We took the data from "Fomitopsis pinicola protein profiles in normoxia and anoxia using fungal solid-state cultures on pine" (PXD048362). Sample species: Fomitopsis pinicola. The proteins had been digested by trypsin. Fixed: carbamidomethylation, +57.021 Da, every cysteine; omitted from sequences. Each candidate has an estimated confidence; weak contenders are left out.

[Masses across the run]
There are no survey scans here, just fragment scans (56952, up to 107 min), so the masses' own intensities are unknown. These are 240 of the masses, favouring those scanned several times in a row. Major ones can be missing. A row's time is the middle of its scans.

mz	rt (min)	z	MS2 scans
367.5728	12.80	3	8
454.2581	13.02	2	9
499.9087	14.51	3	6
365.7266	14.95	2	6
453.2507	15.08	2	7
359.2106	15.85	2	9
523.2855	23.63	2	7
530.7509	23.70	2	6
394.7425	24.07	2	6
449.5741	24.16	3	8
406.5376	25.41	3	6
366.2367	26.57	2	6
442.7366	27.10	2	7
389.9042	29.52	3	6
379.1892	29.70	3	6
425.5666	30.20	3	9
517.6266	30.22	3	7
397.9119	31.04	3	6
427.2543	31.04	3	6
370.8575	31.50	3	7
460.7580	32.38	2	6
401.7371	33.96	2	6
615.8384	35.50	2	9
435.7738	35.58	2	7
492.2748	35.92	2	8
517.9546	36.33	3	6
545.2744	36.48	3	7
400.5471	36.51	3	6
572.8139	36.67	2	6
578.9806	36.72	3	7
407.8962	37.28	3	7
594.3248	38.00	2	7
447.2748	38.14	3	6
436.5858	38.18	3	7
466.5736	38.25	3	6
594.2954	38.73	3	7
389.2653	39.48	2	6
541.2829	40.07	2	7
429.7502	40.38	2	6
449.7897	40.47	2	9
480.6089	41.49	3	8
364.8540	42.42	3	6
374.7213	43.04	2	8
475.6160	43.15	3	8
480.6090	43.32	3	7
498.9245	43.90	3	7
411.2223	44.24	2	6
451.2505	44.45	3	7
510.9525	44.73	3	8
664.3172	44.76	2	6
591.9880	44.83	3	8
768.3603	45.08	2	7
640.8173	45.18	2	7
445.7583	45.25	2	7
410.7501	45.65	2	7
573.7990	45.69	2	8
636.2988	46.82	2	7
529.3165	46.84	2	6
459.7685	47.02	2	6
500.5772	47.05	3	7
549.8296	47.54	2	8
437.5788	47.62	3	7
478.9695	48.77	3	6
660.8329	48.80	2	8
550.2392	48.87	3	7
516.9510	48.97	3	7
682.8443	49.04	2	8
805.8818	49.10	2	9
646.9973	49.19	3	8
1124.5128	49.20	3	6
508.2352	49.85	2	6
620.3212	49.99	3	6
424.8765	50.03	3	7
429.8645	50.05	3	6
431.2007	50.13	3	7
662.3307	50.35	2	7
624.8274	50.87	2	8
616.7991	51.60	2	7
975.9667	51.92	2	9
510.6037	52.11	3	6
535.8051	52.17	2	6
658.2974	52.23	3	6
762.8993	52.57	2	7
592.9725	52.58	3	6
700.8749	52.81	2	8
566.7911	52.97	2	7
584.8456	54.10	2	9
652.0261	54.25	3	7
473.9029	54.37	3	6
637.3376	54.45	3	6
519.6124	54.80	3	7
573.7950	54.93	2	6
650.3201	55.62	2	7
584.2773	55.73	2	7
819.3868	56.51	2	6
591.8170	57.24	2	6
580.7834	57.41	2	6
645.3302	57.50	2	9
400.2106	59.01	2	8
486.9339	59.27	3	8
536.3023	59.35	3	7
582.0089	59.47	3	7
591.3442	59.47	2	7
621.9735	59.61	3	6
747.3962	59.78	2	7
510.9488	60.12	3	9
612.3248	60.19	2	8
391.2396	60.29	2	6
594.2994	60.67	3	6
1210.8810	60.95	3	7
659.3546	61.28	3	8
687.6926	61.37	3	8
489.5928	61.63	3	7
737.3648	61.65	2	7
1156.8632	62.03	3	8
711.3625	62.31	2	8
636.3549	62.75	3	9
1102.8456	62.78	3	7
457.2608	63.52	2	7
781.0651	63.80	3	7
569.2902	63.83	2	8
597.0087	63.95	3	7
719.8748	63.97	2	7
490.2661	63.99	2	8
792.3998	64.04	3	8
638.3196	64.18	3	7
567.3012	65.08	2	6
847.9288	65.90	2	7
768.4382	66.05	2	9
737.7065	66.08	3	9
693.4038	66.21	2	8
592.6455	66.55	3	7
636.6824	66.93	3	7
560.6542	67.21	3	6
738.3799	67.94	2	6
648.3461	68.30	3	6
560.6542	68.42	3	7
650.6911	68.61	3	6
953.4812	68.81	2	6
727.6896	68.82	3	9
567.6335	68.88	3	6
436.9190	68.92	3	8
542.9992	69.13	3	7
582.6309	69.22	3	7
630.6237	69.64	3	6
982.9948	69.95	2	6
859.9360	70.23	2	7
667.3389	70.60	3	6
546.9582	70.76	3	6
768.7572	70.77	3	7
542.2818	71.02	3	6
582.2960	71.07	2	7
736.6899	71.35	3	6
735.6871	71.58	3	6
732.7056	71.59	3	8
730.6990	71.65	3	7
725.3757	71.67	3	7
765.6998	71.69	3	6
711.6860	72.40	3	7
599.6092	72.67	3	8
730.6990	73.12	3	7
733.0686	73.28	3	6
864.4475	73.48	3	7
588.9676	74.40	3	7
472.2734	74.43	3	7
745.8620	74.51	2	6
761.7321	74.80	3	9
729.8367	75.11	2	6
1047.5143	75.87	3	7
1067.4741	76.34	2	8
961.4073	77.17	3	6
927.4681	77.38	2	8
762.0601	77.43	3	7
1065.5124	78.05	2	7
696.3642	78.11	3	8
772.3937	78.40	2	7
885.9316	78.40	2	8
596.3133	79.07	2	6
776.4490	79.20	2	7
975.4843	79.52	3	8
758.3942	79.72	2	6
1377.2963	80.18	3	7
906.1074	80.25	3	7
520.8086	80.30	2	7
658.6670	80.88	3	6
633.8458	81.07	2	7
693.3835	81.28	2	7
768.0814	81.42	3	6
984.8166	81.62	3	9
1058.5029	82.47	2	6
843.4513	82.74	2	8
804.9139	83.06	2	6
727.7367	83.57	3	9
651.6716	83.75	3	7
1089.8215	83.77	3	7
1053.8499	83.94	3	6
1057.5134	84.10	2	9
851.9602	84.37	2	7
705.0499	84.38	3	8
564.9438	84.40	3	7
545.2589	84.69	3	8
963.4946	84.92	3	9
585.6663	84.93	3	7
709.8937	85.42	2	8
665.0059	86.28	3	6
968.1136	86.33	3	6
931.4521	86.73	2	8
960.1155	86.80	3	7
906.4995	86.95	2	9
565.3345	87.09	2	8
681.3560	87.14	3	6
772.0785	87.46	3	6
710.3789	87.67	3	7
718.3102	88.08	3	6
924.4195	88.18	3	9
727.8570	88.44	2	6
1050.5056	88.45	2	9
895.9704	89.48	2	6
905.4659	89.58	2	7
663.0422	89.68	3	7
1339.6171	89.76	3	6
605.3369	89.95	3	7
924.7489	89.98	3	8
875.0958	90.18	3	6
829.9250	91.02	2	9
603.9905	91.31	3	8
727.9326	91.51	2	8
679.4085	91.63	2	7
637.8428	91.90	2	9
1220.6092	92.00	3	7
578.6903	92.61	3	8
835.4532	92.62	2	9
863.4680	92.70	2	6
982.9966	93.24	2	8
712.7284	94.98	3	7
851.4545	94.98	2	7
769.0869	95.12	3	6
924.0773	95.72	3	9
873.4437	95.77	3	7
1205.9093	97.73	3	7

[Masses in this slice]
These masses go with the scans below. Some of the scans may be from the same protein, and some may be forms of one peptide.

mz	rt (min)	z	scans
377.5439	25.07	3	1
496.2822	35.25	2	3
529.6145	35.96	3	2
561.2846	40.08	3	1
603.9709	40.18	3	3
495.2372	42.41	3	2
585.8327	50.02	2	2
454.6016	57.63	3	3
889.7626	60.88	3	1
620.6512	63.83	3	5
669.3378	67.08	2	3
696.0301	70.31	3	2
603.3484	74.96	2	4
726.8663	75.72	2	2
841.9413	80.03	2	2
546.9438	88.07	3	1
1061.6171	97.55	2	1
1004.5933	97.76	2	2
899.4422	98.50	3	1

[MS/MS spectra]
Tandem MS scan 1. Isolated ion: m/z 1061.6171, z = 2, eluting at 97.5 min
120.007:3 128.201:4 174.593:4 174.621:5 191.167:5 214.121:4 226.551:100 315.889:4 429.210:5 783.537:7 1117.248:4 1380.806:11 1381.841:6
Top hit: NTNVTVLGAGGGIGQPLSLLLK (60%); else something unlisted (40%)
From: malate dehydrogenase (FOMPIDRAFT_1152597, S8DUW8, Fomitopsis schrenkii), if the peptide is right
Fragment matches: 429.210 -> b4 | 783.537 -> y7 | 1380.806 -> y15

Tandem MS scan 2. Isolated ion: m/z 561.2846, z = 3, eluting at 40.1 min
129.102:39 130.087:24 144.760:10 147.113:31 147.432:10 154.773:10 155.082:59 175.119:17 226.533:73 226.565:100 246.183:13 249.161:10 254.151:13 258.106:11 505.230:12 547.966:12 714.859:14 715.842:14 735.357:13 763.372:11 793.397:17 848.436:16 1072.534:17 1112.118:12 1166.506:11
Top hit: PGVAADVSHIDSASEVK (90%)
From: malate dehydrogenase (FOMPIDRAFT_1152597, S8DUW8, Fomitopsis schrenkii)
Fragment matches: 129.102 -> y1-18 | 130.087 -> y1-17 | 147.113 -> y1 | 155.082 -> b2 | 246.183 -> y2 | 254.151 -> b3 | 714.859 -> y14(2+) | 735.357 -> y7 | 848.436 -> y8 | 1072.534 -> y10

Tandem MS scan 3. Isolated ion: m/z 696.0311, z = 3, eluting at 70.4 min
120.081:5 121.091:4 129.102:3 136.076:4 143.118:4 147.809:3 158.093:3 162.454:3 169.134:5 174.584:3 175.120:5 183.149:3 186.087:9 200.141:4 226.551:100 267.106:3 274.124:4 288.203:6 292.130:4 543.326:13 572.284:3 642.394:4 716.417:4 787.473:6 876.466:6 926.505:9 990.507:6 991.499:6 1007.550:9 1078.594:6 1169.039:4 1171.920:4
Top hit: ANICIITNPVNSM(ox)VPIASR (90%)
From: malate dehydrogenase (FOMPIDRAFT_1152597, S8DUW8, Fomitopsis schrenkii)
Fragment matches: 158.093 -> a2 | 175.120 -> y1 | 186.087 -> b2 | 543.326 -> y5 | 572.284 -> b5 | 642.394 -> y6 | 876.466 -> y8 | 926.505 -> y9-64 | 990.507 -> y9

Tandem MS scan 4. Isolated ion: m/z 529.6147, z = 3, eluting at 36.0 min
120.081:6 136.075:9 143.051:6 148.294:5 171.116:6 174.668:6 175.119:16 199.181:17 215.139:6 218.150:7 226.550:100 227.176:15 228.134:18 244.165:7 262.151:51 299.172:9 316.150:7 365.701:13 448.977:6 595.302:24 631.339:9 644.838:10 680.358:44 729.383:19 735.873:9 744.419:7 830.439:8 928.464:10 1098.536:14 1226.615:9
Top hit: VQAVPVRPESFDSR (90%)
From: Metal-dependent protein hydrolase (FOMPIDRAFT_1021967, S8EGS1, Fomitopsis schrenkii)
Fragment matches: 120.081 -> imm(F) | 175.119 -> y1 | 228.134 -> b2 | 262.151 -> y2 | 299.172 -> b3 | 595.302 -> y10(2+) | 644.838 -> y11(2+) | 680.358 -> y12(2+) | 735.873 -> y13-17(2+)

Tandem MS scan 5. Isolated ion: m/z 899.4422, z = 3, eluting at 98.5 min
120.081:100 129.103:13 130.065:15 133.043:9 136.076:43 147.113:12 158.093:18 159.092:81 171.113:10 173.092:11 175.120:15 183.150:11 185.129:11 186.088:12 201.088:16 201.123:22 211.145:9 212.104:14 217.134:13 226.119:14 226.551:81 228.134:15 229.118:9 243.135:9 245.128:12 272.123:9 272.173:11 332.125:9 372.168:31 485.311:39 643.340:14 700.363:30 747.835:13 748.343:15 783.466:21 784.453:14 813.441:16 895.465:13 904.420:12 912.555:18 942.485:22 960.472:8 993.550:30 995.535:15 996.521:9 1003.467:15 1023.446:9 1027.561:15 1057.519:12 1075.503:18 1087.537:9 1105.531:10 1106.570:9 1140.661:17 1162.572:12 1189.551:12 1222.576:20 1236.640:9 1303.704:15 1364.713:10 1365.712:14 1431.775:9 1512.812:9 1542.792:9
Top hit: SPLFESEGIDFFASNIELGPNGVEK (90%)
From: malate dehydrogenase (FOMPIDRAFT_1152597, S8DUW8, Fomitopsis schrenkii)
Fragment matches: 120.081 -> imm(F) | 129.103 -> y1-18 | 147.113 -> y1 | 643.340 -> y6 | 700.363 -> y7 | 813.441 -> y8 | 942.485 -> y9 | 960.472 -> b9 | 1075.503 -> b10 | 1222.576 -> b11

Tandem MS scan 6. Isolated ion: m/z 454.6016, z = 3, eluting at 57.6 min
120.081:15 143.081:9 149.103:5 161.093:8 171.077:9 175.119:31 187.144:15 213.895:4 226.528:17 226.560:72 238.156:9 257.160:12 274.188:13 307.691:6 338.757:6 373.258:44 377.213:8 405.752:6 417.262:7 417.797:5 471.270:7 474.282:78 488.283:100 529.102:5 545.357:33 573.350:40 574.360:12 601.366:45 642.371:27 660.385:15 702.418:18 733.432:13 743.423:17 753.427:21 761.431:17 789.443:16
Top hit: RIFGVSTLDVVR (99%)
From: malate dehydrogenase (FOMPIDRAFT_1152597, S8DUW8, Fomitopsis schrenkii)
Fragment matches: 120.081 -> imm(F) | 175.119 -> y1 | 257.160 -> y2-17 | 274.188 -> y2 | 373.258 -> y3 | 417.262 -> b3 | 474.282 -> b4 | 488.283 -> y4 | 545.357 -> a5 | 573.350 -> b5 | 601.366 -> y5 | 642.371 -> b6-18 | 660.385 -> b6 | 702.418 -> y6 | 733.432 -> a7 | 743.423 -> b7-18 | 761.431 -> b7 | 789.443 -> y7

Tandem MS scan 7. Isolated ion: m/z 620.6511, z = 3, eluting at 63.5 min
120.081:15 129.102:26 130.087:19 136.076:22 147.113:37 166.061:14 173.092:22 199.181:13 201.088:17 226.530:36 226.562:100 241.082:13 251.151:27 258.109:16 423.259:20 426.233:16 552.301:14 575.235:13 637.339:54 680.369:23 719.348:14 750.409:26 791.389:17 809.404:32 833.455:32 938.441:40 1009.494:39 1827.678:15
Top hit: IHSLGELTAEEQEYLK (99%)
From: malate dehydrogenase (FOMPIDRAFT_1152597, S8DUW8, Fomitopsis schrenkii)
Fragment matches: 129.102 -> y1-18 | 130.087 -> y1-17 | 136.076 -> imm(Y) | 147.113 -> y1 | 173.092 -> TA internal | 201.088 -> AE internal | 251.151 -> b2 | 258.109 -> EQ internal | 423.259 -> y3 | 426.233 -> b8(2+) | 552.301 -> y4 | 637.339 -> b6 | 680.369 -> y5 | 719.348 -> b13(2+) | 750.409 -> b7 | 791.389 -> y6-18 | 809.404 -> y6 | 833.455 -> b8-18 | 938.441 -> y7 | 1009.494 -> y8

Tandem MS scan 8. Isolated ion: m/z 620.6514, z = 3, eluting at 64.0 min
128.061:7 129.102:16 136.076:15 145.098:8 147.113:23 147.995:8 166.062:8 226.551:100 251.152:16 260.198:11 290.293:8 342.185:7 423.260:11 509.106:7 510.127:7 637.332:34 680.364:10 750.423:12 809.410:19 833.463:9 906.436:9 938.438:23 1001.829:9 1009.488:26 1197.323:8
The same precursor as scan 7. The peaks in common include that scan's b6, b7, y1, y3, y5, y6, y7 and y8.
Top hit: IHSLGELTAEEQEYLK (99%)
From: malate dehydrogenase (FOMPIDRAFT_1152597, S8DUW8, Fomitopsis schrenkii)
Fragment matches: 129.102 -> y1-18 | 136.076 -> imm(Y) | 147.113 -> y1 | 251.152 -> b2 | 260.198 -> y2 | 423.260 -> y3 | 637.332 -> b6 | 680.364 -> y5 | 750.423 -> b7 | 809.410 -> y6 | 833.463 -> b8-18 | 938.438 -> y7 | 1009.488 -> y8

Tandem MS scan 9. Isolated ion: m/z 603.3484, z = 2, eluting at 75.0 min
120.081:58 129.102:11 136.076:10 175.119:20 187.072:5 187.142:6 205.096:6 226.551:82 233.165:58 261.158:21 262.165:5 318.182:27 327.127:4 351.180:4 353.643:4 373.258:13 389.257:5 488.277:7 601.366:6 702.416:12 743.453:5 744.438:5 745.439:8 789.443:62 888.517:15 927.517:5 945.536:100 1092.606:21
Against scan 6, this peptide measures about 156.10 Da lighter. The peaks in common include scan 6's y1, y3, y4, y5, y6 and y7. Moved by the same mass: that scan's b3 to 261.158 (b2 here), b4 to 318.182 (b3 here).
Top hit: IFGVSTLDVVR (99%)
From: malate dehydrogenase (FOMPIDRAFT_1152597, S8DUW8, Fomitopsis schrenkii)
Fragment matches: 120.081 -> imm(F) | 175.119 -> y1 | 205.096 -> FG internal | 233.165 -> a2 | 261.158 -> b2 | 318.182 -> b3 | 373.258 -> y3 | 488.277 -> y4 | 601.366 -> y5 | 702.416 -> y6 | 789.443 -> y7 | 888.517 -> y8 | 927.517 -> y9-18 | 945.536 -> y9 | 1092.606 -> y10

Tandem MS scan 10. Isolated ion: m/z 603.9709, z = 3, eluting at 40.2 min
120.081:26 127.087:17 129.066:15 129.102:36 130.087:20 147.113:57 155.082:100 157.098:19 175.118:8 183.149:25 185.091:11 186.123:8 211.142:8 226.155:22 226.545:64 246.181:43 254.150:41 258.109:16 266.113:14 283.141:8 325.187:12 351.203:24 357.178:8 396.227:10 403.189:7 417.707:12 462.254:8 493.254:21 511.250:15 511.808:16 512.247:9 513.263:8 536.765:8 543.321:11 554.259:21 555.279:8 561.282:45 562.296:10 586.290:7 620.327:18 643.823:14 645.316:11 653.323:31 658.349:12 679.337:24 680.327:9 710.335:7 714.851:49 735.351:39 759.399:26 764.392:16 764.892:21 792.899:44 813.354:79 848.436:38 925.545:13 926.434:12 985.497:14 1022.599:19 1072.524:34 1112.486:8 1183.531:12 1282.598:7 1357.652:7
Relative to scan 2, this peptide measures about 128.06 Da heavier. Recurring here: scan 2's y1, y2, y7, y8, y10 and y14(2+). Moved by the same mass: scan 2's b2 to 283.141 (b4 here).
Top hit: GAPGVAADVSHIDSASEVK (99%)
From: malate dehydrogenase (FOMPIDRAFT_1152597, S8DUW8, Fomitopsis schrenkii)
Fragment matches: 129.066 -> b2 | 129.102 -> y1-18 | 130.087 -> y1-17 | 147.113 -> y1 | 246.181 -> y2 | 254.150 -> PGV internal | 258.109 -> AAD internal | 283.141 -> b4 | 325.187 -> APGV internal | 357.178 -> VAAD internal | 396.227 -> PGVAA internal | 462.254 -> y4 | 493.254 -> y9(2+) | 511.250 -> PGVAAD internal | 536.765 -> y10(2+) | 561.282 -> y17(3+) | 586.290 -> y11(2+) | 620.327 -> y6 | 643.823 -> y12(2+) | 679.337 -> y13(2+) | 714.851 -> y14(2+) | 735.351 -> y7 | 764.392 -> y15(2+) | 764.892 -> y15(2+) M+1 | 792.899 -> y16(2+) | 848.436 -> y8 | 985.497 -> y9 | 1072.524 -> y10 | 1357.652 -> y13

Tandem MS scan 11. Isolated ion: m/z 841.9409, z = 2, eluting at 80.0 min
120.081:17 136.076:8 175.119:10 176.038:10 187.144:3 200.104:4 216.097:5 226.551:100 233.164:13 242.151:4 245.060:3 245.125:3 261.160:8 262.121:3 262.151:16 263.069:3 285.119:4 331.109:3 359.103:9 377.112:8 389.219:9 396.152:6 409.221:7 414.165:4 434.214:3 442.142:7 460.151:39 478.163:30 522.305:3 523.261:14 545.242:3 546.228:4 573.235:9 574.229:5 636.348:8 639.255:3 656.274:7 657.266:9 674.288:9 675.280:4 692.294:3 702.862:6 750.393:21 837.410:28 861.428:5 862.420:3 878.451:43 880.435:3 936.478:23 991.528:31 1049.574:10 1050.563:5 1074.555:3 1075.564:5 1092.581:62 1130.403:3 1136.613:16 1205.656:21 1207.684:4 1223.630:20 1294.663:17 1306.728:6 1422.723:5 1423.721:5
Top hit: FLQASSLVGEEFISR (98%)
From: Metal-dependent protein hydrolase (FOMPIDRAFT_1021967, S8EGS1, Fomitopsis schrenkii)
Fragment matches: 120.081 -> imm(F) | 175.119 -> y1 | 233.164 -> a2 | 245.125 -> y2-17 | 261.160 -> b2 | 262.151 -> y2 | 389.219 -> b3 | 522.305 -> y4 | 702.862 -> y13-18(2+) | 837.410 -> y7 | 936.478 -> y8 | 1049.574 -> y9 | 1223.630 -> y11 | 1294.663 -> y12 | 1422.723 -> y13 | 1423.721 -> y13 M+1

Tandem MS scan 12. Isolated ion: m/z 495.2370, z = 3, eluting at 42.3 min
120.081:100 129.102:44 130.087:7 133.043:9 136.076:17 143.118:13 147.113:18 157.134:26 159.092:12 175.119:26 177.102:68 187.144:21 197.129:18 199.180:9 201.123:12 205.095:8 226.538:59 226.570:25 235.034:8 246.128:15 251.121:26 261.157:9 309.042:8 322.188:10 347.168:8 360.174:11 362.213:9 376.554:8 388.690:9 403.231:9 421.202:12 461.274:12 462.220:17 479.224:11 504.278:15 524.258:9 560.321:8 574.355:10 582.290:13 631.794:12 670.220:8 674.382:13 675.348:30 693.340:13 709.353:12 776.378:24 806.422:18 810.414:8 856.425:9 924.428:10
Top hit: GFQEVFGHGYNTK (99%)
From: Metal-dependent protein hydrolase (FOMPIDRAFT_1021967, S8EGS1, Fomitopsis schrenkii)
Fragment matches: 120.081 -> imm(F) | 129.102 -> y1-18 | 130.087 -> y1-17 | 136.076 -> imm(Y) | 147.113 -> y1 | 177.102 -> a2 | 205.095 -> b2 | 360.174 -> y6(2+) | 388.690 -> y7(2+) | 462.220 -> y8(2+) | 582.290 -> y5 | 631.794 -> y11-17(2+) | 776.378 -> y7

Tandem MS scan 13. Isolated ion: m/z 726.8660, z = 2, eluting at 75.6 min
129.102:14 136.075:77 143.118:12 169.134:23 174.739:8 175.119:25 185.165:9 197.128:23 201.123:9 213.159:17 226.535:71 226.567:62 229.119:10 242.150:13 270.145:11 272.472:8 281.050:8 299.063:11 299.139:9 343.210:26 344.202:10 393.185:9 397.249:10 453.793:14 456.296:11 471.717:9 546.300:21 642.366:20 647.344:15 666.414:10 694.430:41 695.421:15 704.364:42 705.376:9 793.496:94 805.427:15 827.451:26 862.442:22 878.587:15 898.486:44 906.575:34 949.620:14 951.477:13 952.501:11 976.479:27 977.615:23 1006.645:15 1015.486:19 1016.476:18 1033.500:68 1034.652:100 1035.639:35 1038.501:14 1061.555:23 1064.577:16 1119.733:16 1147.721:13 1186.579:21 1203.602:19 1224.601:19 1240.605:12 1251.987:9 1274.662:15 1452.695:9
Top hit: LDYYANAWLPAR (99%)
From: Metal-dependent protein hydrolase (FOMPIDRAFT_1021967, S8EGS1, Fomitopsis schrenkii)
Fragment matches: 136.075 -> imm(Y) | 175.119 -> y1 | 201.123 -> a2 | 229.119 -> b2 | 343.210 -> y3 | 456.296 -> y4 | 642.366 -> y5 | 827.451 -> y7 | 898.486 -> y8 | 1061.555 -> y9 | 1224.601 -> y10

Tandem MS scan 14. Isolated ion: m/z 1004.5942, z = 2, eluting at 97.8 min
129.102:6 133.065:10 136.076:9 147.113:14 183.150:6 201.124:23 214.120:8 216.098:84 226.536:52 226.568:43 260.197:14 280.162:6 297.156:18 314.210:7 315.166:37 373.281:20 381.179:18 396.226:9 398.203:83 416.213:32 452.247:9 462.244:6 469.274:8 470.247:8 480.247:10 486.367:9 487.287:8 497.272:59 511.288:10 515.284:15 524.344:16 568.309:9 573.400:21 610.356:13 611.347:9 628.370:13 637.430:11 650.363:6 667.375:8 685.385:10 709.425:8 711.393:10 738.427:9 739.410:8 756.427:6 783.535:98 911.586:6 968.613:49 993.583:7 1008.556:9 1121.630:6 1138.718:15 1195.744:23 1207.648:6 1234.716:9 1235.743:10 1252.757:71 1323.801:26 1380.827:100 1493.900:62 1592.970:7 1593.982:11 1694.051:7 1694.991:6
Top hit: TNVTVLGAGGGIGQPLSLLLK (99%)
From: malate dehydrogenase (FOMPIDRAFT_1152597, S8DUW8, Fomitopsis schrenkii)
Fragment matches: 129.102 -> y1-18 | 147.113 -> y1 | 201.124 -> VT internal | 214.120 -> NV internal | 216.098 -> b2 | 260.197 -> y2 | 297.156 -> b3-18 | 314.210 -> TVL internal | 315.166 -> b3 | 373.281 -> y3 | 396.226 -> IGQP internal | 398.203 -> b4-18 | 416.213 -> b4 | 486.367 -> y4 | 487.287 -> a5 | 497.272 -> b5-18 | 515.284 -> b5 | 524.344 -> PLSLL internal | 573.400 -> y5 | 610.356 -> b6-18 | 611.347 -> b6-17 | 628.370 -> b6 | 637.430 -> PLSLLL internal | 667.375 -> b7-18 | 685.385 -> b7 | 739.410 -> b8-17 | 756.427 -> b8 | 783.535 -> y7 | 911.586 -> y8 | 968.613 -> y9 | 1138.718 -> y11 | 1195.744 -> y12 | 1207.648 -> b14-18 | 1235.743 -> y13-17 | 1252.757 -> y13 | 1323.801 -> y14 | 1380.827 -> y15 | 1493.900 -> y16 | 1592.970 -> y17 | 1593.982 -> y17 M+1

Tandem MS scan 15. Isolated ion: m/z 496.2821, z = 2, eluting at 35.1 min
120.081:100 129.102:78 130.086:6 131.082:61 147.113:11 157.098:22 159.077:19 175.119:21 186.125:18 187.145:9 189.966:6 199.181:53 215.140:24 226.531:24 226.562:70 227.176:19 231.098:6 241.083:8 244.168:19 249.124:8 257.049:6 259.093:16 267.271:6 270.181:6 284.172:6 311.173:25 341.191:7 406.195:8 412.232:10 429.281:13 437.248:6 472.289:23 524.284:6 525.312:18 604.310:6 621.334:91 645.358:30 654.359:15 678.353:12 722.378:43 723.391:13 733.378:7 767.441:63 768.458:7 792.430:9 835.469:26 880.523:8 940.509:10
Top hit: GVITPSYVR (99%)
From: malate dehydrogenase (FOMPIDRAFT_1152597, S8DUW8, Fomitopsis schrenkii)
Fragment matches: 129.102 -> a2 | 157.098 -> b2 | 175.119 -> y1 | 270.181 -> b3 | 311.173 -> y5(2+) | 437.248 -> y3 | 524.284 -> y4 | 604.310 -> y5-17 | 621.334 -> y5 | 722.378 -> y6 | 835.469 -> y7

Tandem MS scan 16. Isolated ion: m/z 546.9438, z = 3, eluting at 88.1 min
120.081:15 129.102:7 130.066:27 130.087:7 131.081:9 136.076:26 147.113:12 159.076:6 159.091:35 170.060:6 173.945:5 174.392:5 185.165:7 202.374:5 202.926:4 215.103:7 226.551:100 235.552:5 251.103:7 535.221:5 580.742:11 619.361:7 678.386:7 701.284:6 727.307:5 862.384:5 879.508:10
Top hit: none found

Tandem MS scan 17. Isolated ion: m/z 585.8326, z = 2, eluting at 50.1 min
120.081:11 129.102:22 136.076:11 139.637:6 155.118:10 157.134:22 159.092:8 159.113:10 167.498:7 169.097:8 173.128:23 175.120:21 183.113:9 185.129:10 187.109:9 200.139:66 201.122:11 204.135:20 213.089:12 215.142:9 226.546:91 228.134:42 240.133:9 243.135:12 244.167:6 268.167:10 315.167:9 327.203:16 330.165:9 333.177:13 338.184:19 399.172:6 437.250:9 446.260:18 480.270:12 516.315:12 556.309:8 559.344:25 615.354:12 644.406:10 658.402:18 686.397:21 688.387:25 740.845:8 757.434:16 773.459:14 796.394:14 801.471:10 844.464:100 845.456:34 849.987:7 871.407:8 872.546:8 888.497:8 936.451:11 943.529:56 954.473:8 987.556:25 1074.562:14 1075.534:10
Top hit: NLVSAAIQQAR (99%)
From: Metal-dependent protein hydrolase (FOMPIDRAFT_1021967, S8EGS1, Fomitopsis schrenkii)
Fragment matches: 175.120 -> y1 | 200.139 -> a2 | 228.134 -> b2 | 327.203 -> b3 | 556.309 -> b6 | 615.354 -> y5 | 686.397 -> y6 | 757.434 -> y7 | 844.464 -> y8 | 943.529 -> y9

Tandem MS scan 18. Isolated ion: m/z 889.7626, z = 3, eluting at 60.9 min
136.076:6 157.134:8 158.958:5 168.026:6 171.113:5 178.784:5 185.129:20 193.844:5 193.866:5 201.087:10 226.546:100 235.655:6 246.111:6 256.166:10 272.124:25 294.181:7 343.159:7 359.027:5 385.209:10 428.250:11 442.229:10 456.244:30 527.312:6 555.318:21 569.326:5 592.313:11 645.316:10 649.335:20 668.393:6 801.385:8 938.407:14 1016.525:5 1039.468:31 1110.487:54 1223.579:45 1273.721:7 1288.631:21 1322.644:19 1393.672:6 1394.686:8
Top hit: unassigned
Seems to contain ions of: ALAEAVIATCEGPSNFK, charge 2, m/z 889.45; its peaks: 185.129 -> b2 | 256.166 -> b3 | 294.181 -> y2 | 385.209 -> b4 | 456.244 -> b5 | 555.318 -> b6 | 592.313 -> y5 | 649.335 -> y6 | 668.393 -> b7 | 938.407 -> y8 | 1110.487 -> y10 | 1223.579 -> y11 | 1322.644 -> y12 | 1393.672 -> y13

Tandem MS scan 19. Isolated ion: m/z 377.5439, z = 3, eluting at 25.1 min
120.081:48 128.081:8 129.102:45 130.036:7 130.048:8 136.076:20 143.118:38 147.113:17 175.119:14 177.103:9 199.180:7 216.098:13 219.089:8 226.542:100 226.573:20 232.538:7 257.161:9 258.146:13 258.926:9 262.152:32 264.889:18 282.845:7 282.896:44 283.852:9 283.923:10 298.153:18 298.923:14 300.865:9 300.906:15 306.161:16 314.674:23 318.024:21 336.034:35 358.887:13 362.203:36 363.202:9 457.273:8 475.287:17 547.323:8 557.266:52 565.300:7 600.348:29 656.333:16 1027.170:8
Top hit: GLRDDVLSQK (90%)
From: Metal-dependent protein hydrolase (FOMPIDRAFT_1021967, S8EGS1, Fomitopsis schrenkii)
Fragment matches: 129.102 -> y1-18 | 143.118 -> a2 | 147.113 -> y1 | 257.161 -> y2-18 | 258.146 -> y2-17 | 362.203 -> y3 | 457.273 -> y4-18 | 475.287 -> y4 | 557.266 -> b5 | 656.333 -> b6

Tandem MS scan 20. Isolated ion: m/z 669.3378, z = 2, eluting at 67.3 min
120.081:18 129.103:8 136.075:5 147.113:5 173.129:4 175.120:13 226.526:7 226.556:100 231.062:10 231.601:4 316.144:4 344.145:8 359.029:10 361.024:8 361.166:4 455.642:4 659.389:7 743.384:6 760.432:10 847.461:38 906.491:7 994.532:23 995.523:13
Top hit: DDLFSTNASVIR (99%)
From: malate dehydrogenase (FOMPIDRAFT_1152597, S8DUW8, Fomitopsis schrenkii)
Fragment matches: 120.081 -> imm(F) | 175.120 -> y1 | 231.062 -> b2 | 344.145 -> b3 | 659.389 -> y6 | 760.432 -> y7 | 847.461 -> y8 | 994.532 -> y9

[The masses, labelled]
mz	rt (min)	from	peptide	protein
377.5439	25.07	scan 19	GLRDDVLSQK	Metal-dependent protein hydrolase (S8EGS1)
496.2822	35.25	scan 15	GVITPSYVR	malate dehydrogenase (S8DUW8)
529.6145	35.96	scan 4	VQAVPVRPESFDSR	Metal-dependent protein hydrolase (S8EGS1)
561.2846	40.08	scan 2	PGVAADVSHIDSASEVK	malate dehydrogenase (S8DUW8)
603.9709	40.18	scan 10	GAPGVAADVSHIDSASEVK	malate dehydrogenase (S8DUW8)
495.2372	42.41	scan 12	GFQEVFGHGYNTK	Metal-dependent protein hydrolase (S8EGS1)
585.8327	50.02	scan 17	NLVSAAIQQAR	Metal-dependent protein hydrolase (S8EGS1)
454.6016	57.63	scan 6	RIFGVSTLDVVR	malate dehydrogenase (S8DUW8)
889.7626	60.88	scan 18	unlabelled	-
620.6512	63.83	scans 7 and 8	IHSLGELTAEEQEYLK	malate dehydrogenase (S8DUW8)
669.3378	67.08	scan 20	DDLFSTNASVIR	malate dehydrogenase (S8DUW8)
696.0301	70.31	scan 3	ANICIITNPVNSM(ox)VPIASR	malate dehydrogenase (S8DUW8)
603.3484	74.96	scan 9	IFGVSTLDVVR	malate dehydrogenase (S8DUW8)
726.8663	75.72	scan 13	LDYYANAWLPAR	Metal-dependent protein hydrolase (S8EGS1)
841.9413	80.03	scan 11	FLQASSLVGEEFISR	Metal-dependent protein hydrolase (S8EGS1)
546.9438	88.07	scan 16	unlabelled	-
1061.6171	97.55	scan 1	NTNVTVLGAGGGIGQPLSLLLK (uncertain)	malate dehydrogenase (S8DUW8), if the peptide is right
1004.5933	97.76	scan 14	TNVTVLGAGGGIGQPLSLLLK	malate dehydrogenase (S8DUW8)
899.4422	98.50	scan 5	SPLFESEGIDFFASNIELGPNGVEK	malate dehydrogenase (S8DUW8)

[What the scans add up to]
- Scans 2, 3, 5, 6, 7, 8, 9, 10, 14, 15 and 20: 10 peptides of malate dehydrogenase (FOMPIDRAFT_1152597, S8DUW8, Fomitopsis schrenkii). These scans cover residues 24-44, 59-77, 109-120, 133-151, 163-174 and 269-318 of its 336 residues. Scan 1 may belong here too.
- Scans 4, 11, 12, 13, 17 and 19: 6 peptides of Metal-dependent protein hydrolase (FOMPIDRAFT_1021967, S8EGS1, Fomitopsis schrenkii). These scans cover residues 89-101, 193-230, 283-296 and 305-314 of its 348 residues.